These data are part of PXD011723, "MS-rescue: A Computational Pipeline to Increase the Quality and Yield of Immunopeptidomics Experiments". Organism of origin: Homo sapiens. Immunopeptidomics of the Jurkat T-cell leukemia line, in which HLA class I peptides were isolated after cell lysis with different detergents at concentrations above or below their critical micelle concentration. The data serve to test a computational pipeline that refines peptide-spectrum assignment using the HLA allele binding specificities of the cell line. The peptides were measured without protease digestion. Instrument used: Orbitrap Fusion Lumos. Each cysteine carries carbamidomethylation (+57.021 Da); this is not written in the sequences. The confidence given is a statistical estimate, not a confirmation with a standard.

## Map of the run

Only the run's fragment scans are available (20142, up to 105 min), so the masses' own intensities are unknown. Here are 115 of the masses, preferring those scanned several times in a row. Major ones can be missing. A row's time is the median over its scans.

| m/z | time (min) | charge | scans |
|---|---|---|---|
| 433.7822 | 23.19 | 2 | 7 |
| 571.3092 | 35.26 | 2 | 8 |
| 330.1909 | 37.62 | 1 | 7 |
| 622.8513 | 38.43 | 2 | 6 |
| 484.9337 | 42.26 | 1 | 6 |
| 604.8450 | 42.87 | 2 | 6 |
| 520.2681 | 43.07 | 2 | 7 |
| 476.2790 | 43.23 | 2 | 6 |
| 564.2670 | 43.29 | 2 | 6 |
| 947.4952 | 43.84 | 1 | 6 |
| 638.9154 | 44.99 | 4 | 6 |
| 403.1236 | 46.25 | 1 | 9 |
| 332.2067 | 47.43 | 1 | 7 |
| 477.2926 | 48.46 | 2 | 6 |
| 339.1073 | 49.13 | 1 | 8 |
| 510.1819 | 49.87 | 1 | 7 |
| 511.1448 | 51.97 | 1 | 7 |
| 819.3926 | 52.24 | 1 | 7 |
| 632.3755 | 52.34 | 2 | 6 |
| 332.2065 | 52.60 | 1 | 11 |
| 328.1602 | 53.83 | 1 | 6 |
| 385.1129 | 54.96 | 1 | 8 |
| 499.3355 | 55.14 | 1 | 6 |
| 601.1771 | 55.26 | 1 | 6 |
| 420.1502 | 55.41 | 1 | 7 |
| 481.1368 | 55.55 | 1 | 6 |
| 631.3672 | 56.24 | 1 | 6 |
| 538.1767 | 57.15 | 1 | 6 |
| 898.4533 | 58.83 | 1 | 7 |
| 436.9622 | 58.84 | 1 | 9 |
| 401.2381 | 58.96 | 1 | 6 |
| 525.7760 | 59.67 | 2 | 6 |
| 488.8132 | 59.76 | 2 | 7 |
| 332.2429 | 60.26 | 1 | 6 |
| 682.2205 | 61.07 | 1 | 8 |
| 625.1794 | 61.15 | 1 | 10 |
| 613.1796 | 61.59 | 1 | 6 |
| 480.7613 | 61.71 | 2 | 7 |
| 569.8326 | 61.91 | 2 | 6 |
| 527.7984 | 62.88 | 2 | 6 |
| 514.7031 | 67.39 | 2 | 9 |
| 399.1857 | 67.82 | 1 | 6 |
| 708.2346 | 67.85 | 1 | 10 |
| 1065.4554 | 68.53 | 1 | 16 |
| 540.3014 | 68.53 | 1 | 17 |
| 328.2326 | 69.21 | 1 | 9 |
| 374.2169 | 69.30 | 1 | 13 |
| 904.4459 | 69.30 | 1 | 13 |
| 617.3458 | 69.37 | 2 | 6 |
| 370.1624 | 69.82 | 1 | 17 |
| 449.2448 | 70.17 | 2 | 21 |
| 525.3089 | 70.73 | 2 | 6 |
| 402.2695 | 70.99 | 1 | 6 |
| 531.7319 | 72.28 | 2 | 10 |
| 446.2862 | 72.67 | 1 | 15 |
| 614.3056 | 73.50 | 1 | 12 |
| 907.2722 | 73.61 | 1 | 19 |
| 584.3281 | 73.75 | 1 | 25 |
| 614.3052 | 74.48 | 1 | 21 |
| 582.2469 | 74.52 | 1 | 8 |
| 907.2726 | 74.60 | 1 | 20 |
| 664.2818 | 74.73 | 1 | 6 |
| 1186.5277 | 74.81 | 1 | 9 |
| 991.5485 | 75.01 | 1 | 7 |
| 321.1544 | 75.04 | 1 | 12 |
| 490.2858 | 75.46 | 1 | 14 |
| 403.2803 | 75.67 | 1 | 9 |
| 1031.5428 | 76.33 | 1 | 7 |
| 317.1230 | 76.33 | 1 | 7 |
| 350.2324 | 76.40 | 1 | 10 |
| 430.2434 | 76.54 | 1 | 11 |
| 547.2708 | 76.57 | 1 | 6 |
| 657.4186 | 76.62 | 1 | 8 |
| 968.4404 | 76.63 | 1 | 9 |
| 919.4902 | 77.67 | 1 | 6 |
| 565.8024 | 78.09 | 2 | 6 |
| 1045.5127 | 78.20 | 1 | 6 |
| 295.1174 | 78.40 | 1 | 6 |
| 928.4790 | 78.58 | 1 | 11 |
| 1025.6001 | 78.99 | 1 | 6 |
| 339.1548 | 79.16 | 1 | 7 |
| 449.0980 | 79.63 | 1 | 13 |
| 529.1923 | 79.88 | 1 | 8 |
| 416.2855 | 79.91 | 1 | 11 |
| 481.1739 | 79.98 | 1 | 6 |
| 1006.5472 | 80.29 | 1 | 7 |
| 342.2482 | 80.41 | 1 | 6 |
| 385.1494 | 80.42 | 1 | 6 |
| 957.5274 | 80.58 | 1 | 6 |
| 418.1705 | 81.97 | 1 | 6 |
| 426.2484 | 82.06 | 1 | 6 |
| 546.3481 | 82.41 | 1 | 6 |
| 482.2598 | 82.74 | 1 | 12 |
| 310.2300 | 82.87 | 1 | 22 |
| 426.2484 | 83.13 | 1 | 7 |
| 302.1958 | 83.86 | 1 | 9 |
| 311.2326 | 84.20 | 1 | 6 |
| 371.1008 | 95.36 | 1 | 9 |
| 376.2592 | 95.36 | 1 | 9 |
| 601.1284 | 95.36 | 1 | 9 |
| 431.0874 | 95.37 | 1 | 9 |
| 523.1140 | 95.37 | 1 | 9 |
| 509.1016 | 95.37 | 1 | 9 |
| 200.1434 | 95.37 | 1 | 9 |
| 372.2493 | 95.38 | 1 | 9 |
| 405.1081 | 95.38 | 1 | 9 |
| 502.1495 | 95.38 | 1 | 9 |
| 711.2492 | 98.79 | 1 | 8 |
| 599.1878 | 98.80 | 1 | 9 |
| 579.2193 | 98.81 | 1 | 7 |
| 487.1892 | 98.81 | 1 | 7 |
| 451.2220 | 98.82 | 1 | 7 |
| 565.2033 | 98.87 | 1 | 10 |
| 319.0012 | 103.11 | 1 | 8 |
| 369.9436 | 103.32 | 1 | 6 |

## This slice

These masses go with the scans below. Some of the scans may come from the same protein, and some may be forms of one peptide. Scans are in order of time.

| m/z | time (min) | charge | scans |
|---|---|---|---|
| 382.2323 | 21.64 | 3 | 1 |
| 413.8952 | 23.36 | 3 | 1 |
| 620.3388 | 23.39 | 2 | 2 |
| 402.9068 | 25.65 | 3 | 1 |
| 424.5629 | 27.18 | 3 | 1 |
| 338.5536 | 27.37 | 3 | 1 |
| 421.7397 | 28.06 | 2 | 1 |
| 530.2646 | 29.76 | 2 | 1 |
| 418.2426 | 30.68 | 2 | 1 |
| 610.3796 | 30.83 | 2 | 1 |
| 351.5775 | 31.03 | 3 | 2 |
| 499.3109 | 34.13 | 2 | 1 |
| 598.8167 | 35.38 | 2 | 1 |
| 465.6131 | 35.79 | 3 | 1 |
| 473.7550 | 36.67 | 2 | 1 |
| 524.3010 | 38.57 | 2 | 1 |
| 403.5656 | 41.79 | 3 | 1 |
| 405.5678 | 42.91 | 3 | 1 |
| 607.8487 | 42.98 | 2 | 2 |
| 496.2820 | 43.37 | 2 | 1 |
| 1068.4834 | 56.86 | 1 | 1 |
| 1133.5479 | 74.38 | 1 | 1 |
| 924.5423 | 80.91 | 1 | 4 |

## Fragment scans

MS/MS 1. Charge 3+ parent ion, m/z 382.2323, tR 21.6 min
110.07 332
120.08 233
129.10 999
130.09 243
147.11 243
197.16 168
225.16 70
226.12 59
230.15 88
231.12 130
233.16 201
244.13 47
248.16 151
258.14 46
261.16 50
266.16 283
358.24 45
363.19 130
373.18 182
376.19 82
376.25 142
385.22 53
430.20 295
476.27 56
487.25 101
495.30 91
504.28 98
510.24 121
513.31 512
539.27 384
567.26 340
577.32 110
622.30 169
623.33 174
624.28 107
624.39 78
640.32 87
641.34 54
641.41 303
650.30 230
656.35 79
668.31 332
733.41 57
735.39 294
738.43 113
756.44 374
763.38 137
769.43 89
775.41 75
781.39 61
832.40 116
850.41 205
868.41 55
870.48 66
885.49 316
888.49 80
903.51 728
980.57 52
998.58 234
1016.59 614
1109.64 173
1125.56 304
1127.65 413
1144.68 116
Top candidate: KLFDKHKTK
Confidence: almost certain, 99%
Runners-up: none found
Protein: Diacylglycerol O-acyltransferase 2 (DGAT2, Q96PD7)
Peak annotations: 129.10 [y(1)-H2O], 903.51 [y(7)], 1016.59 [y(8)], 513.31 [y(4)], 756.44 [y(6)], 110.07 [Imm-H], 885.49 [y(7)-H2O], 641.41 [y(5)], 266.16 [int(KH)], 130.09 [y(1)-NH3], 147.11 [y(1)], 998.58 [b(8)], 120.08 [Imm-F], 233.16 [int(LF-CO)], 248.16 [y(2)], 376.25 [y(3)], 1144.68 [parent], 738.43 [y(6)-H2O], 487.25 [b(4)-NH3], 504.28 [b(4)], 495.30 [y(4)-H2O], 769.43 [b(6)], 230.15 [y(2)-H2O], 624.39 [y(5)-NH3], 225.16 [b(2)-NH3], 385.22 [b(6)^2], 980.57 [b(8)-H2O], 261.16 [int(LF)], 244.13 [b(4)-NH3^2], 358.24 [y(3)-H2O]

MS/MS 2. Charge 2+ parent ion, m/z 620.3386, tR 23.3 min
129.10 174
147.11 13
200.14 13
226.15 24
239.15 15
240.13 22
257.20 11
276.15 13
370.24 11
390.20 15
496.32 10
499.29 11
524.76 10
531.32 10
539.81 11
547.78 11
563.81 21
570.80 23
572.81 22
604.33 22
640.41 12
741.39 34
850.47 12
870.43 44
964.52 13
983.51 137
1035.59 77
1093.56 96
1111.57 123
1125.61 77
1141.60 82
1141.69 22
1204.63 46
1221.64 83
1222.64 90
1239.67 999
Top candidate: KQIEHTLNEK
Confidence: almost certain, 99%
Runners-up: none found
Protein: cAMP-dependent protein kinase catalytic subunit alpha (PRKACA, P17612) (or a close relative)
Peak annotations: 1239.67 [parent], 129.10 [y(1)-H2O], 983.51 [y(8)], 1111.57 [y(9)], 1093.56 [b(9)], 870.43 [y(7)], 741.39 [y(6)], 240.13 [b(2)-NH3], 604.33 [y(5)], 239.15 [b(2)-H2O], 390.20 [y(3)], 964.52 [b(8)], 147.11 [y(1)], 276.15 [y(2)], 850.47 [b(7)], 547.78 [y(9)-NH3^2], 370.24 [b(3)], 499.29 [b(4)]

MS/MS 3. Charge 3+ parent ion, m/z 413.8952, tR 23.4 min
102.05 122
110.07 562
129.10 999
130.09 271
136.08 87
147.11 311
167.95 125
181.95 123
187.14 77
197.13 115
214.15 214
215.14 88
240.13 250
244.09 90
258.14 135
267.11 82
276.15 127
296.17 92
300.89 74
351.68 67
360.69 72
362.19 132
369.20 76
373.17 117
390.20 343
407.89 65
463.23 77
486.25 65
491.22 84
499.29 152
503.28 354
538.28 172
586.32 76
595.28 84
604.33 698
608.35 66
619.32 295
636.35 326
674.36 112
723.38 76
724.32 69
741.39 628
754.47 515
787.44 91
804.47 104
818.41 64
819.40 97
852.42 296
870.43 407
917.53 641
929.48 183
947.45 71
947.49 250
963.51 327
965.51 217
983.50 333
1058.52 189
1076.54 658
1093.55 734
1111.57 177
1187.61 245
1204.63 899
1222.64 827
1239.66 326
The same neutral mass as scan 2, in a different charge state and at about the same time. Shared peaks include scan 2's b(4), y(1), y(2), y(3), y(5), y(6), y(7) and y(9).
Top candidate: KQIEHTLNEK
Confidence: almost certain, 99%
Runners-up: none found
Protein: cAMP-dependent protein kinase catalytic subunit alpha (PRKACA, P17612) (or a close relative)
Peak annotations: 129.10 [y(1)-H2O], 604.33 [y(5)], 1076.54 [b(9)-NH3], 741.39 [y(6)], 110.07 [Imm-H], 870.43 [y(7)], 503.28 [y(4)], 390.20 [y(3)], 636.35 [b(5)], 1239.66 [parent], 147.11 [y(1)], 852.42 [y(7)-H2O], 619.32 [b(5)-NH3], 130.09 [y(1)-NH3], 947.49 [b(8)-NH3], 240.13 [b(2)-NH3], 965.51 [y(8)-H2O], 1111.57 [y(9)], 538.28 [b(9)-H2O^2], 499.29 [b(4)], 258.14 [y(2)-H2O], 362.19 [y(6)-H2O^2], 276.15 [y(2)], 102.05 [Imm-E], 373.17 [y(3)-NH3], 197.13 [int(TL-H2O)], 244.09 [int(NE)], 215.14 [int(TL)], 267.11 [int(EH)], 187.14 [int(TL-CO)], 723.38 [y(6)-H2O], 369.20 [b(6)^2], 586.32 [y(5)-H2O], 360.69 [b(6)-NH3^2], 608.35 [a(5)], 486.25 [y(4)-NH3], 407.89 [parent-H2O^3]

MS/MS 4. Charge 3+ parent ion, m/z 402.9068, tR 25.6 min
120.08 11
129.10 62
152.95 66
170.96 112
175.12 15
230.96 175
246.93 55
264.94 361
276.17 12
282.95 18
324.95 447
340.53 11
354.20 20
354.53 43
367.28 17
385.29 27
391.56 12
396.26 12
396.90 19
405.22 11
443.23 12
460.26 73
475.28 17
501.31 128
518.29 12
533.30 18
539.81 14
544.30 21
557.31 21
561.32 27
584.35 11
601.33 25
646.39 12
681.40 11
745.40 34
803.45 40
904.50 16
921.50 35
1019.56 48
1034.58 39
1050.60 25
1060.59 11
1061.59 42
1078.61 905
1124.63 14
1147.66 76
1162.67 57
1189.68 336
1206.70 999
Top candidate: RTFRIETRK
Confidence: highly likely, 90%
Runners-up: none found
Protein: Eukaryotic translation initiation factor 3 subunit G (EIF3G, O75821)
Peak annotations: 1206.70 [parent], 129.10 [y(1)-H2O], 803.45 [b(6)], 561.32 [b(4)], 1050.60 [y(8)], 544.30 [b(4)-NH3], 396.90 [parent-H2O^3], 533.30 [y(4)], 475.28 [y(7)^2], 904.50 [b(7)], 646.39 [y(5)], 120.08 [Imm-F], 1060.59 [b(8)], 405.22 [b(3)]

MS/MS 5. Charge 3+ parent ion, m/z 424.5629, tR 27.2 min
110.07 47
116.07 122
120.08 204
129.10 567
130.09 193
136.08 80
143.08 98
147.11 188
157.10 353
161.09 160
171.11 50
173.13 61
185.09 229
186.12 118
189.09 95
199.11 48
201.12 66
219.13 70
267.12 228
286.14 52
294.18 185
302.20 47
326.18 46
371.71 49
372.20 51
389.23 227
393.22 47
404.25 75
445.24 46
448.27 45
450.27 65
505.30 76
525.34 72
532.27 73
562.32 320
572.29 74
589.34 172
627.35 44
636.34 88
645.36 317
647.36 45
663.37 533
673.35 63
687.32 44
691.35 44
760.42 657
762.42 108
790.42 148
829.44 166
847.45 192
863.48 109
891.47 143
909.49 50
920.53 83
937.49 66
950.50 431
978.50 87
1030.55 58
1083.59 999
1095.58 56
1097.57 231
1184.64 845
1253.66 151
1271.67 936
Top candidate: STYRKGEGVFK
Confidence: almost certain, 99%
Runners-up: none found
Protein: BBSome complex member BBS7 (BBS7, Q8IWZ6)
Peak annotations: 1083.59 [y(9)], 1271.67 [parent], 1184.64 [y(10)], 129.10 [y(1)-H2O], 950.50 [a(9)], 120.08 [Imm-F], 130.09 [y(1)-NH3], 147.11 [y(1)], 294.18 [y(2)], 161.09 [a(2)], 189.09 [b(2)], 636.34 [b(5)], 978.50 [b(9)], 920.53 [y(8)], 136.08 [Imm-Y], 450.27 [y(4)], 448.27 [int(YRK)]
Apparently also in the isolation window: SPTGTGKSL [z=2] - 185.09 [b(2)], 219.13 [y(2)], 286.14 [b(3)], 404.25 [y(4)], 505.30 [y(5)], 562.32 [y(6)], 663.37 [y(7)], 760.42 [y(8)]

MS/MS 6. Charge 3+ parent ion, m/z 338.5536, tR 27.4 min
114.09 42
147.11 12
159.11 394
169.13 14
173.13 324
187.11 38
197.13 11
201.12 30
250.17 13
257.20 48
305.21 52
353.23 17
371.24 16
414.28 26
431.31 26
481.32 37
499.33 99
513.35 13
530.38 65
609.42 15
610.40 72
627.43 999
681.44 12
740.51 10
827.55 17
Top candidate: SVSLPVRKK
Confidence: almost certain, 99%
Runners-up: none found
Protein: Centromere protein I (CENPI, Q92674)
Peak annotations: 627.43 [y(5)], 159.11 [a(2)], 173.13 [int(SL-CO)], 610.40 [y(5)-NH3], 530.38 [y(4)], 257.20 [y(2)-H2O], 187.11 [b(2)], 481.32 [int(PVRK)], 201.12 [int(SL)], 431.31 [y(3)], 414.28 [y(7)^2], 827.55 [y(7)], 353.23 [int(PVR)], 169.13 [int(PV-CO)], 513.35 [y(4)-NH3], 147.11 [y(1)], 197.13 [int(PV)], 740.51 [y(6)]

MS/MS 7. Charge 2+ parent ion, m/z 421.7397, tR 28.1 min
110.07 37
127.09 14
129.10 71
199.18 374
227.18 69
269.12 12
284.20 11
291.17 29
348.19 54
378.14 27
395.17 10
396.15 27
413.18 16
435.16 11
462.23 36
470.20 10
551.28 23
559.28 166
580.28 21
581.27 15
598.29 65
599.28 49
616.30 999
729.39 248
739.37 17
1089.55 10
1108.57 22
Top candidate: IIGPNGSGK
Confidence: almost certain, 99%
Runners-up: none found
Protein: Structural maintenance of chromosomes protein 4 (SMC4, Q9NTJ3) (or a close relative)
Peak annotations: 616.30 [y(7)], 199.18 [a(2)], 729.39 [y(8)], 559.28 [y(6)], 129.10 [y(1)-H2O], 227.18 [b(2)], 598.29 [y(7)-H2O], 348.19 [y(4)], 599.28 [y(7)-NH3], 462.23 [y(5)], 291.17 [y(3)], 413.18 [int(PNGSG)], 269.12 [int(GPN)], 284.20 [b(3)]

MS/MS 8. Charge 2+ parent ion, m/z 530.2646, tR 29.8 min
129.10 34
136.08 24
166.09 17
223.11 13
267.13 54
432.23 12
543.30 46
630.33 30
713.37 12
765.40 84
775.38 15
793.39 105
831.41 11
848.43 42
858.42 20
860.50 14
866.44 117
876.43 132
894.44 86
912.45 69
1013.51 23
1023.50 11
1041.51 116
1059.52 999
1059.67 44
Top candidate: SRNGKSYTF
Confidence: almost certain, 99%
Runners-up: none found
Protein: Breakpoint cluster region protein (BCR, P11274)
Peak annotations: 1059.52 [parent], 876.43 [b(8)-H2O], 866.44 [a(8)], 793.39 [b(7)], 894.44 [b(8)], 765.40 [a(7)], 267.13 [y(2)], 543.30 [b(5)], 630.33 [b(6)], 136.08 [Imm-Y], 166.09 [y(1)], 775.38 [b(7)-H2O]

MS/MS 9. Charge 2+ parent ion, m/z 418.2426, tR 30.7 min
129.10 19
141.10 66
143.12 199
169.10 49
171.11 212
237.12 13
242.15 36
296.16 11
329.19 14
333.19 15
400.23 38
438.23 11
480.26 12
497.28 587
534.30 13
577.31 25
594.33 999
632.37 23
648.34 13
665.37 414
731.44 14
Top candidate: AVAPPAGPR
Confidence: more likely than not, 70%
Runners-up: AVAPPAGRP - less likely, 25%
Protein: Sterile alpha motif domain-containing protein 1 (SAMD1, Q6SPF0), if the peptide is right
Peak annotations for the first candidate: 594.33 [y(6)], 497.28 [y(5)], 665.37 [y(7)], 171.11 [b(2)], 143.12 [a(2)], 141.10 [int(AP-CO)], 169.10 [int(AP)], 400.23 [y(4)], 242.15 [b(3)], 577.31 [y(6)-NH3], 333.19 [y(7)^2], 329.19 [y(3)], 648.34 [y(7)-NH3], 480.26 [y(5)-NH3]

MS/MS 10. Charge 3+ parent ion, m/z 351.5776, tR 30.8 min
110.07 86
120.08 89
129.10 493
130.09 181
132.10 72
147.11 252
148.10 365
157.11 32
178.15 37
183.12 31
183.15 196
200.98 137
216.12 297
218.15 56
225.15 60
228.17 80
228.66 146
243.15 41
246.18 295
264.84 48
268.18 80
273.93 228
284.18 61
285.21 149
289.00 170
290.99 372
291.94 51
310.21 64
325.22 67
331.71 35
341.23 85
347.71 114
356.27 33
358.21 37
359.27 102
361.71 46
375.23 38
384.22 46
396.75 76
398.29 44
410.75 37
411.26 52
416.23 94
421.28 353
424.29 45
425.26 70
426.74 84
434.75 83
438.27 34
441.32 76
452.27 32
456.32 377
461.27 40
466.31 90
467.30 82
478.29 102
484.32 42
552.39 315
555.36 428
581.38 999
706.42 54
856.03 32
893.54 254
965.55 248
Top candidate: KVKQLPLVK
Confidence: almost certain, 99%
Runners-up: none found
Protein: Clathrin heavy chain 1 (CLTC, Q00610)
Peak annotations: 129.10 [y(1)-H2O], 456.32 [y(4)], 246.18 [y(2)], 147.11 [y(1)], 130.09 [y(1)-NH3], 228.66 [y(4)^2], 359.27 [y(3)], 466.31 [b(4)-H2O], 467.30 [b(4)-NH3], 228.17 [b(2)], 310.21 [int(PLV)], 484.32 [b(4)], 356.27 [b(3)]

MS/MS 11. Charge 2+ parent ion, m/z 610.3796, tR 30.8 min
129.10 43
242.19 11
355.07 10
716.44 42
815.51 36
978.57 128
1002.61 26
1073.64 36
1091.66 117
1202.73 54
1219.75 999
Top candidate: KLYVGSRVVAK
Confidence: almost certain, 99%
Runners-up: none found
Protein: Histone-lysine N-methyltransferase SETDB1 (SETDB1, Q15047)
Peak annotations: 1219.75 [parent], 978.57 [y(9)], 1091.66 [y(10)], 129.10 [y(1)-H2O], 716.44 [y(7)], 1073.64 [b(10)], 815.51 [y(8)], 1002.61 [b(9)], 242.19 [b(2)]

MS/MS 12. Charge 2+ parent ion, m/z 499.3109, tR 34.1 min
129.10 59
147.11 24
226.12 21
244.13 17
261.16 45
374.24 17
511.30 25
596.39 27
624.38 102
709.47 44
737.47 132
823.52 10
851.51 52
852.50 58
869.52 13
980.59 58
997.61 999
Top candidate: RVGPTILNK
Confidence: almost certain, 99%
Runners-up: none found
Protein: Folliculin (FLCN, Q8NFG4)
Peak annotations: 997.61 [parent], 737.47 [b(7)], 624.38 [b(6)], 129.10 [y(1)-H2O], 851.51 [b(8)], 261.16 [y(2)], 709.47 [a(7)], 596.39 [a(6)], 511.30 [b(5)], 147.11 [y(1)], 244.13 [y(2)-NH3], 374.24 [y(3)], 823.52 [a(8)]

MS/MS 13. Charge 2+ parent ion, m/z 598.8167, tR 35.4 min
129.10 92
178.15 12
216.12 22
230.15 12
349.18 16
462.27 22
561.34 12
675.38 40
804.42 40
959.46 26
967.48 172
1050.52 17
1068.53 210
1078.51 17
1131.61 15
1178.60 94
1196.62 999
Top candidate: KTYENVLSSR
Confidence: almost certain, 99%
Runners-up: none found
Protein: Coiled-coil domain-containing protein 14 (CCDC14, Q49A88)
Peak annotations: 1196.62 [parent], 1068.53 [y(9)], 967.48 [y(8)], 675.38 [y(6)], 804.42 [y(7)], 462.27 [y(4)], 1050.52 [y(9)-H2O], 349.18 [y(3)], 561.34 [y(5)], 230.15 [b(2)]

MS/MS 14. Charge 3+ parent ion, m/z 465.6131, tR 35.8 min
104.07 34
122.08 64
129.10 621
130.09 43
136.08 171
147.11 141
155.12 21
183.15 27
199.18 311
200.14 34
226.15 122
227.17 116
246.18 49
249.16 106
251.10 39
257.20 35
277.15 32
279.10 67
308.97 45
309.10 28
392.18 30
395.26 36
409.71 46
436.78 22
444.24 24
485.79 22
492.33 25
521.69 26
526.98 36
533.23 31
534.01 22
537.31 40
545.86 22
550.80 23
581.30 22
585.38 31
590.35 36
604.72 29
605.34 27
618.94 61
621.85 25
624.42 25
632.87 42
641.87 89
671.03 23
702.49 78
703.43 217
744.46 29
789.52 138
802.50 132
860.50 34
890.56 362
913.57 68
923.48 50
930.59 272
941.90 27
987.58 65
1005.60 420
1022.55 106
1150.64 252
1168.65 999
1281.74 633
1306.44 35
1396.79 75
Top candidate: ILYDTSSKKLVK
Confidence: almost certain, 99%
Runners-up: none found
Protein: Protein NEDD1 (NEDD1, Q8NHV4)
Peak annotations: 1168.65 [y(10)], 1281.74 [y(11)], 129.10 [y(1)-H2O], 1005.60 [y(9)], 890.56 [y(8)], 199.18 [a(2)], 1150.64 [y(10)-H2O], 136.08 [Imm-Y], 147.11 [y(1)], 789.52 [y(7)], 227.17 [b(2)], 249.16 [int(LY-CO)], 702.49 [y(6)], 279.10 [int(YD)], 987.58 [y(9)-H2O], 246.18 [y(2)], 130.09 [y(1)-NH3], 251.10 [int(YD-CO)], 395.26 [y(7)^2], 257.20 [int(KK)], 277.15 [int(LY)], 392.18 [int(LYD)], 436.78 [y(8)-H2O^2]

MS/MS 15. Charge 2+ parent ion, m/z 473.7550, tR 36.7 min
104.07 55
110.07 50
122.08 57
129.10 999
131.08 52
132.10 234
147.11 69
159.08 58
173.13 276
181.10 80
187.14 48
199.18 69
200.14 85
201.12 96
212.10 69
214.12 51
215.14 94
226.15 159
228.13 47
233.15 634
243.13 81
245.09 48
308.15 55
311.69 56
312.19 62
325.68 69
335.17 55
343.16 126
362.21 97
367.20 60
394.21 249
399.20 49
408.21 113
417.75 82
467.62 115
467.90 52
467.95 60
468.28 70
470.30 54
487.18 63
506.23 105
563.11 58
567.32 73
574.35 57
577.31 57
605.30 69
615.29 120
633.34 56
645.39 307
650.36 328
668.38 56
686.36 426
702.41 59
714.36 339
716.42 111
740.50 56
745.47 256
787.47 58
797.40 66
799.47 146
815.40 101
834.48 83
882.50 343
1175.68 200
Top candidate: M(+15.99)PGKNAVTL
Confidence: almost certain, 99%
Runners-up: none found
Protein: Diacylglycerol O-acyltransferase 2 (DGAT2, Q96PD7)
Peak annotations: 233.15 [y(2)], 686.36 [a(7)], 714.36 [b(7)], 650.36 [b(7)-CH4SO], 645.39 [y(6)], 132.10 [y(1)], 799.47 [y(8)], 615.29 [b(6)], 408.21 [b(8)^2], 815.40 [b(8)], 215.14 [y(2)-H2O], 181.10 [b(2)-CH4SO], 567.32 [int(PGKNAV)], 797.40 [b(8)-H2O], 702.41 [y(7)], 308.15 [b(6)^2], 399.20 [b(8)-H2O^2], 245.09 [b(2)]

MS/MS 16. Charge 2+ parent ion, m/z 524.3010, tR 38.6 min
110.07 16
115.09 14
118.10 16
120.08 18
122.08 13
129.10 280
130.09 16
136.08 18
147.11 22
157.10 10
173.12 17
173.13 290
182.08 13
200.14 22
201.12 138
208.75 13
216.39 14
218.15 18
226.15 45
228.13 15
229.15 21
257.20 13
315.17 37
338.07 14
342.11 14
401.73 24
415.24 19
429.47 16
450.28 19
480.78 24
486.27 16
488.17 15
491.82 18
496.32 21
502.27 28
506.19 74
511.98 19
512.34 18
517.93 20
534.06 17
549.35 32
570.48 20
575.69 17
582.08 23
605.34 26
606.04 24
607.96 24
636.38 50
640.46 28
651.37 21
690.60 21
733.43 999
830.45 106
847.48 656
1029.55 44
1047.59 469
Top candidate: SLNPSVRFK
Confidence: almost certain, 99%
Runners-up: none found
Protein: Syntaxin-binding protein 4 (STXBP4, Q6ZWJ1)
Peak annotations: 733.43 [y(6)], 847.48 [y(7)], 1047.59 [parent], 173.13 [a(2)], 129.10 [y(1)-H2O], 201.12 [b(2)], 830.45 [y(7)-NH3], 636.38 [y(5)], 315.17 [b(3)], 549.35 [y(4)], 480.78 [y(8)^2], 200.14 [int(LN-CO)], 147.11 [y(1)], 415.24 [y(7)-H2O^2], 450.28 [y(3)], 120.08 [Imm-F], 130.09 [y(1)-NH3], 228.13 [int(LN)]

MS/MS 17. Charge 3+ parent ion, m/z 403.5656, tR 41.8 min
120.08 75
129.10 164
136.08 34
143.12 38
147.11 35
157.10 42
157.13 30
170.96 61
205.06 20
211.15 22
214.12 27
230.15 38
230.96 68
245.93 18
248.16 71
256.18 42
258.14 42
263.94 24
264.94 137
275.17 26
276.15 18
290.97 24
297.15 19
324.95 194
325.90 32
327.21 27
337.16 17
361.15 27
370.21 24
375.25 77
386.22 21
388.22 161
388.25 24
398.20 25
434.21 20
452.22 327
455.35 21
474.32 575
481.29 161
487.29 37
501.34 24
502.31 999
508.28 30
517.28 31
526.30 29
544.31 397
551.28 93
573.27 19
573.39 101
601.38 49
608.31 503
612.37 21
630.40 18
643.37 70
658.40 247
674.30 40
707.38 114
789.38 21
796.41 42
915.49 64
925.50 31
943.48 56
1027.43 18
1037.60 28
Top candidate: RVFVVGVGM(+15.99)TK
Confidence: almost certain, 99%
Runners-up: none found
Protein: Sterol carrier protein 2 (SCP2, P22307)
Peak annotations: 502.31 [b(4)], 474.32 [a(4)], 608.31 [y(6)], 544.31 [y(6)-CH4SO], 452.22 [y(4)], 658.40 [b(6)], 129.10 [y(1)-H2O], 388.22 [y(4)-CH4SO], 707.38 [y(7)], 573.39 [a(5)], 551.28 [y(5)], 375.25 [a(3)], 120.08 [b(2)-NH3^2], 248.16 [y(2)], 643.37 [y(7)-CH4SO], 601.38 [b(5)], 157.10 [int(VG)], 256.18 [b(2)], 230.15 [y(2)-H2O], 487.29 [y(5)-CH4SO], 147.11 [y(1)], 214.12 [int(GVG)], 361.15 [int(GVGM(+15.99))], 386.22 [b(3)-NH3], 205.06 [int(GM(+15.99))], 434.21 [y(4)-H2O], 630.40 [a(6)], 276.15 [y(5)^2]

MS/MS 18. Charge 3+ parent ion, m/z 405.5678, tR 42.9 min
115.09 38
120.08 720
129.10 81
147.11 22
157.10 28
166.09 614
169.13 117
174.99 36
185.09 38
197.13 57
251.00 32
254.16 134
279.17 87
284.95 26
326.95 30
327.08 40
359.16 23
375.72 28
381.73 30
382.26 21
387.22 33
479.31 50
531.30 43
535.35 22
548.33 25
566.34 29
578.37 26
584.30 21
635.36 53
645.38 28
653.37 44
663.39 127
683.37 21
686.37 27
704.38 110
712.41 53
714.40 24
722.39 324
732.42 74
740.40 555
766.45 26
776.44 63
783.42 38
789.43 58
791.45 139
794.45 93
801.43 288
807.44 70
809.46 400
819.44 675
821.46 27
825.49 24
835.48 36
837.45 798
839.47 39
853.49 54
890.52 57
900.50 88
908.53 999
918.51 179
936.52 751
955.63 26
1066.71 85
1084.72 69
Top candidate: RPKPSSSPVIF
Confidence: almost certain, 99%
Runners-up: none found
Protein: Poly(rC)-binding protein 2 (PCBP2, Q15366)
Peak annotations: 908.53 [a(9)], 837.45 [b(8)], 936.52 [b(9)], 120.08 [Imm-F], 819.44 [b(8)-H2O], 166.09 [y(1)], 740.40 [b(7)], 809.46 [a(8)], 722.39 [b(7)-H2O], 918.51 [b(9)-H2O], 254.16 [b(2)], 169.13 [int(PV-CO)], 279.17 [y(2)], 197.13 [int(PV)], 635.36 [b(6)-H2O], 712.41 [a(7)], 479.31 [b(4)], 653.37 [b(6)], 185.09 [int(PS)], 566.34 [b(5)], 157.10 [int(PS-CO)], 548.33 [b(5)-H2O], 359.16 [int(PSSS)], 584.30 [int(PKPSSS)], 382.26 [b(3)]

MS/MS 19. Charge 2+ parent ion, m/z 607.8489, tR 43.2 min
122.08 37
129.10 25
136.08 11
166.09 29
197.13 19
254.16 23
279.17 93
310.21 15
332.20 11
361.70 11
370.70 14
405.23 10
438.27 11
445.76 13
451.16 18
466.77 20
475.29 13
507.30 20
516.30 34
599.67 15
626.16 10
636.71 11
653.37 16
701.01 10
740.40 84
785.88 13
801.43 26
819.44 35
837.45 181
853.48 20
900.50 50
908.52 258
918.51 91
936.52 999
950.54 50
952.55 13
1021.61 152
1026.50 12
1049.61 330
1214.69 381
The same neutral mass as scan 18, at another charge and at about the same time. The peaks in common include scan 18's b(2), b(6), b(7), b(8), b(9), y(1) and y(2).
Top candidate: RPKPSSSPVIF
Confidence: almost certain, 99%
Runners-up: none found
Protein: Poly(rC)-binding protein 2 (PCBP2, Q15366)
Peak annotations: 936.52 [b(9)], 1214.69 [parent], 1049.61 [b(10)], 837.45 [b(8)], 1021.61 [a(10)], 279.17 [y(2)], 918.51 [b(9)-H2O], 740.40 [b(7)], 819.44 [b(8)-H2O], 516.30 [b(10)-H2O^2], 166.09 [y(1)], 254.16 [b(2)], 197.13 [int(PV)], 653.37 [b(6)], 310.21 [int(PVI)], 370.70 [b(7)^2], 475.29 [y(4)], 361.70 [b(7)-H2O^2]

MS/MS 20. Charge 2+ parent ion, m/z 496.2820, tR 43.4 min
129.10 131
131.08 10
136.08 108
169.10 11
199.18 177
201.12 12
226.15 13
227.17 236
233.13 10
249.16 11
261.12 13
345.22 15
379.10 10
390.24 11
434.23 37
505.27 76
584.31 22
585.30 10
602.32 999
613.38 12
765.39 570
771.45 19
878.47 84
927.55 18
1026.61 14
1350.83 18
Top candidate: ILYPATTGR
Confidence: almost certain, 99%
Runners-up: none found
Protein: Peroxiredoxin-6 (PRDX6, P30041)
Peak annotations: 602.32 [y(6)], 765.39 [y(7)], 227.17 [b(2)], 199.18 [a(2)], 136.08 [Imm-Y], 878.47 [y(8)], 505.27 [y(5)], 434.23 [y(4)], 584.31 [y(6)-H2O], 261.12 [int(YP)], 390.24 [b(3)], 169.10 [int(PA)], 233.13 [int(YP-CO)], 585.30 [y(6)-NH3]

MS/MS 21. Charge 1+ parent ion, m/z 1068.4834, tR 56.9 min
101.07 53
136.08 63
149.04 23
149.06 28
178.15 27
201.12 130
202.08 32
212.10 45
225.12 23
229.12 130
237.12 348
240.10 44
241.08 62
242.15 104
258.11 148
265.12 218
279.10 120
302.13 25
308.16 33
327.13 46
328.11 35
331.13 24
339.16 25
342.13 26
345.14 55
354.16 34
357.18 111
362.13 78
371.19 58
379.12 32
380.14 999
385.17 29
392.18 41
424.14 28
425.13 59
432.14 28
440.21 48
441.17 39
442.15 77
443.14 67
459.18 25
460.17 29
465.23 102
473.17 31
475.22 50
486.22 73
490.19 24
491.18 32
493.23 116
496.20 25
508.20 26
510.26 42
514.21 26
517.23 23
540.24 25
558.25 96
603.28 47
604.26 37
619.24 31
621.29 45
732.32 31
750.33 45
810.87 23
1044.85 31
Top candidate: TYDLQESNV
Confidence: highly likely, 95%
Runners-up: none found
Protein: Septin-6 (SEPTIN6, Q14141) (or a close relative)
Peak annotations: 380.14 [b(3)], 237.12 [a(2)], 265.12 [b(2)], 258.11 [int(QE)], 201.12 [int(DL-CO)], 229.12 [int(DL)], 279.10 [int(YD)], 493.23 [b(4)], 357.18 [int(DLQ)], 242.15 [int(LQ)], 465.23 [a(4)], 558.25 [y(5)-H2O], 486.22 [int(DLQE)], 136.08 [Imm-Y], 371.19 [int(LQE)], 345.14 [int(QES)], 101.07 [Imm-Q], 475.22 [b(4)-H2O], 603.28 [b(5)-H2O], 327.13 [int(QES-H2O)], 621.29 [b(5)], 750.33 [b(6)], 240.10 [int(QE-H2O)], 392.18 [int(YDL)], 604.26 [b(5)-NH3], 202.08 [int(SN)], 732.32 [b(6)-H2O], 459.18 [int(QESN)], 331.13 [int(ESN)]

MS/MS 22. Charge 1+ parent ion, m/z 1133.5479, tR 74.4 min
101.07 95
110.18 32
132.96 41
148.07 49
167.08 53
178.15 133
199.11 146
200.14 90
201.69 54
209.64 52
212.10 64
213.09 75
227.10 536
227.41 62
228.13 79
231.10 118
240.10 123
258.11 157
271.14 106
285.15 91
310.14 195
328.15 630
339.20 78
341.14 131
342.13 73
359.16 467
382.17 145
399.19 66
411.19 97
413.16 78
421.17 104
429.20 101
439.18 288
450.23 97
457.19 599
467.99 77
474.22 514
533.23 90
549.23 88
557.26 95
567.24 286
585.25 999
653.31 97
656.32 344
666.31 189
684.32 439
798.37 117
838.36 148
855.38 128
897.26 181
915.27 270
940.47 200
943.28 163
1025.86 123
Top candidate: PETEQVNGLF
Confidence: almost certain, 99%
Runners-up: none found
Protein: C-1-tetrahydrofolate synthase, cytoplasmic (MTHFD1, P11586)
Peak annotations: 585.25 [b(5)], 328.15 [b(3)], 457.19 [b(4)], 227.10 [b(2)], 359.16 [int(TEQ)], 684.32 [b(6)], 656.32 [a(6)], 567.24 [b(5)-H2O], 666.31 [b(6)-H2O], 258.11 [int(EQ)], 838.36 [b(8)-NH3], 199.11 [a(2)], 341.14 [int(TEQ-H2O)], 855.38 [b(8)], 240.10 [int(EQ-H2O)], 231.10 [int(ET)], 798.37 [b(7)], 271.14 [int(VNG)], 429.20 [a(4)], 450.23 [y(4)], 101.07 [Imm-Q], 557.26 [a(5)], 285.15 [int(NGL)], 200.14 [int(QV-CO)], 228.13 [int(QV)], 213.09 [int(ET-H2O)]

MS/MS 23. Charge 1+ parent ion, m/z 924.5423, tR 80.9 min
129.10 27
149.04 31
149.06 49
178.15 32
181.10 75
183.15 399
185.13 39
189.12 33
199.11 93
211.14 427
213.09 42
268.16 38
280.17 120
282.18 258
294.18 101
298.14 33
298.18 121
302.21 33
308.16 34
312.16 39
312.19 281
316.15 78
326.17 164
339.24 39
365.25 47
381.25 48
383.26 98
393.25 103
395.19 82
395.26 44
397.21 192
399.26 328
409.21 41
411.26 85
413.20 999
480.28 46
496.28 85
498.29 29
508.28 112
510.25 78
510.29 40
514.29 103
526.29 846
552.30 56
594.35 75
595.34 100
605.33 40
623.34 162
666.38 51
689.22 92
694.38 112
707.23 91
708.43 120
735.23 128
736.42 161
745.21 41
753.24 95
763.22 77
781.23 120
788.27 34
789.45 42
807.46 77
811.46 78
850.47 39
Top candidate: LPTVDPIAV
Confidence: almost certain, 99%
Runners-up: none found
Protein: Protein polybromo-1 (PBRM1, Q86U86)
Peak annotations: 413.20 [int(PTVD)], 526.29 [b(5)], 211.14 [b(2)], 183.15 [a(2)], 399.26 [y(4)], 312.19 [b(3)], 282.18 [int(PIA)], 397.21 [int(DPIA)], 326.17 [int(DPI)], 623.34 [b(6)], 736.42 [b(7)], 298.18 [int(PTV)], 708.43 [a(7)], 280.17 [int(PTV-H2O)], 508.28 [b(5)-H2O], 393.25 [b(4)-H2O], 514.29 [y(5)], 595.34 [y(6)-H2O], 383.26 [a(4)], 199.11 [int(PT)], 496.28 [y(5)-H2O], 411.26 [b(4)], 510.25 [int(PTVDP)], 811.46 [y(8)], 316.15 [int(TVD)], 807.46 [b(8)], 181.10 [int(PT-H2O)], 381.25 [y(4)-H2O], 789.45 [b(8)-H2O], 213.09 [int(DP)], 605.33 [b(6)-H2O], 185.13 [int(IA)], 312.16 [int(VDP)], 298.14 [int(TVD-H2O)], 189.12 [y(2)], 302.21 [y(3)], 498.29 [a(5)]

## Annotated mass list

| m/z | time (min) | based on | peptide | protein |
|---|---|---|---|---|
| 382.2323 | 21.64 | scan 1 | KLFDKHKTK | DGAT2 |
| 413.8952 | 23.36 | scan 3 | KQIEHTLNEK | PRKACA (or a close relative) |
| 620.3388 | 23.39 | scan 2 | KQIEHTLNEK | PRKACA (or a close relative) |
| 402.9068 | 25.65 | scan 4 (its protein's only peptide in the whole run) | RTFRIETRK | EIF3G (rests on one peptide) |
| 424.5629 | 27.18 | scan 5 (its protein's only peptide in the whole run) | STYRKGEGVFK | BBS7 (rests on one peptide) |
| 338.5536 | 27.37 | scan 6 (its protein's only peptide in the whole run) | SVSLPVRKK | CENPI (rests on one peptide) |
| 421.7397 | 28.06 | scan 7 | IIGPNGSGK | SMC4 (or a close relative) |
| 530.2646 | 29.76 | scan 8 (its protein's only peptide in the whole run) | SRNGKSYTF | BCR (rests on one peptide) |
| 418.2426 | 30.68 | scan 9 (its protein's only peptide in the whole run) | AVAPPAGPR (uncertain) | SAMD1, if the peptide is right (rests on one peptide) |
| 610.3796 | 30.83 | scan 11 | KLYVGSRVVAK | SETDB1 |
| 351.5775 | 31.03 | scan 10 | KVKQLPLVK | CLTC |
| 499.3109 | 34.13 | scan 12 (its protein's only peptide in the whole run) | RVGPTILNK | FLCN (rests on one peptide) |
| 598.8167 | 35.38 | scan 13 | KTYENVLSSR | CCDC14 |
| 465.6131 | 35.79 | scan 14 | ILYDTSSKKLVK | NEDD1 |
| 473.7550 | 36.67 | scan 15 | M(+15.99)PGKNAVTL | DGAT2 |
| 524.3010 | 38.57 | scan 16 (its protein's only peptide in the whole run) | SLNPSVRFK | STXBP4 (rests on one peptide) |
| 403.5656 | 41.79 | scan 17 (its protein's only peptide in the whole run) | RVFVVGVGM(+15.99)TK | SCP2 (rests on one peptide) |
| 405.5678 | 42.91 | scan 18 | RPKPSSSPVIF | PCBP2 |
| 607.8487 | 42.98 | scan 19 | RPKPSSSPVIF | PCBP2 |
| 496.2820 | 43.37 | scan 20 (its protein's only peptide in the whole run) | ILYPATTGR | PRDX6 (rests on one peptide) |
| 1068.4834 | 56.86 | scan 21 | TYDLQESNV | SEPTIN6 (or a close relative) |
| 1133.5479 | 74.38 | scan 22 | PETEQVNGLF | MTHFD1 |
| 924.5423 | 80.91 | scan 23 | LPTVDPIAV | PBRM1 |

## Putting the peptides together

- Scans 1 and 15: 2 peptides of Diacylglycerol O-acyltransferase 2 (DGAT2, Q96PD7). These scans cover residues 248-256 and 368-376 of its 388 residues.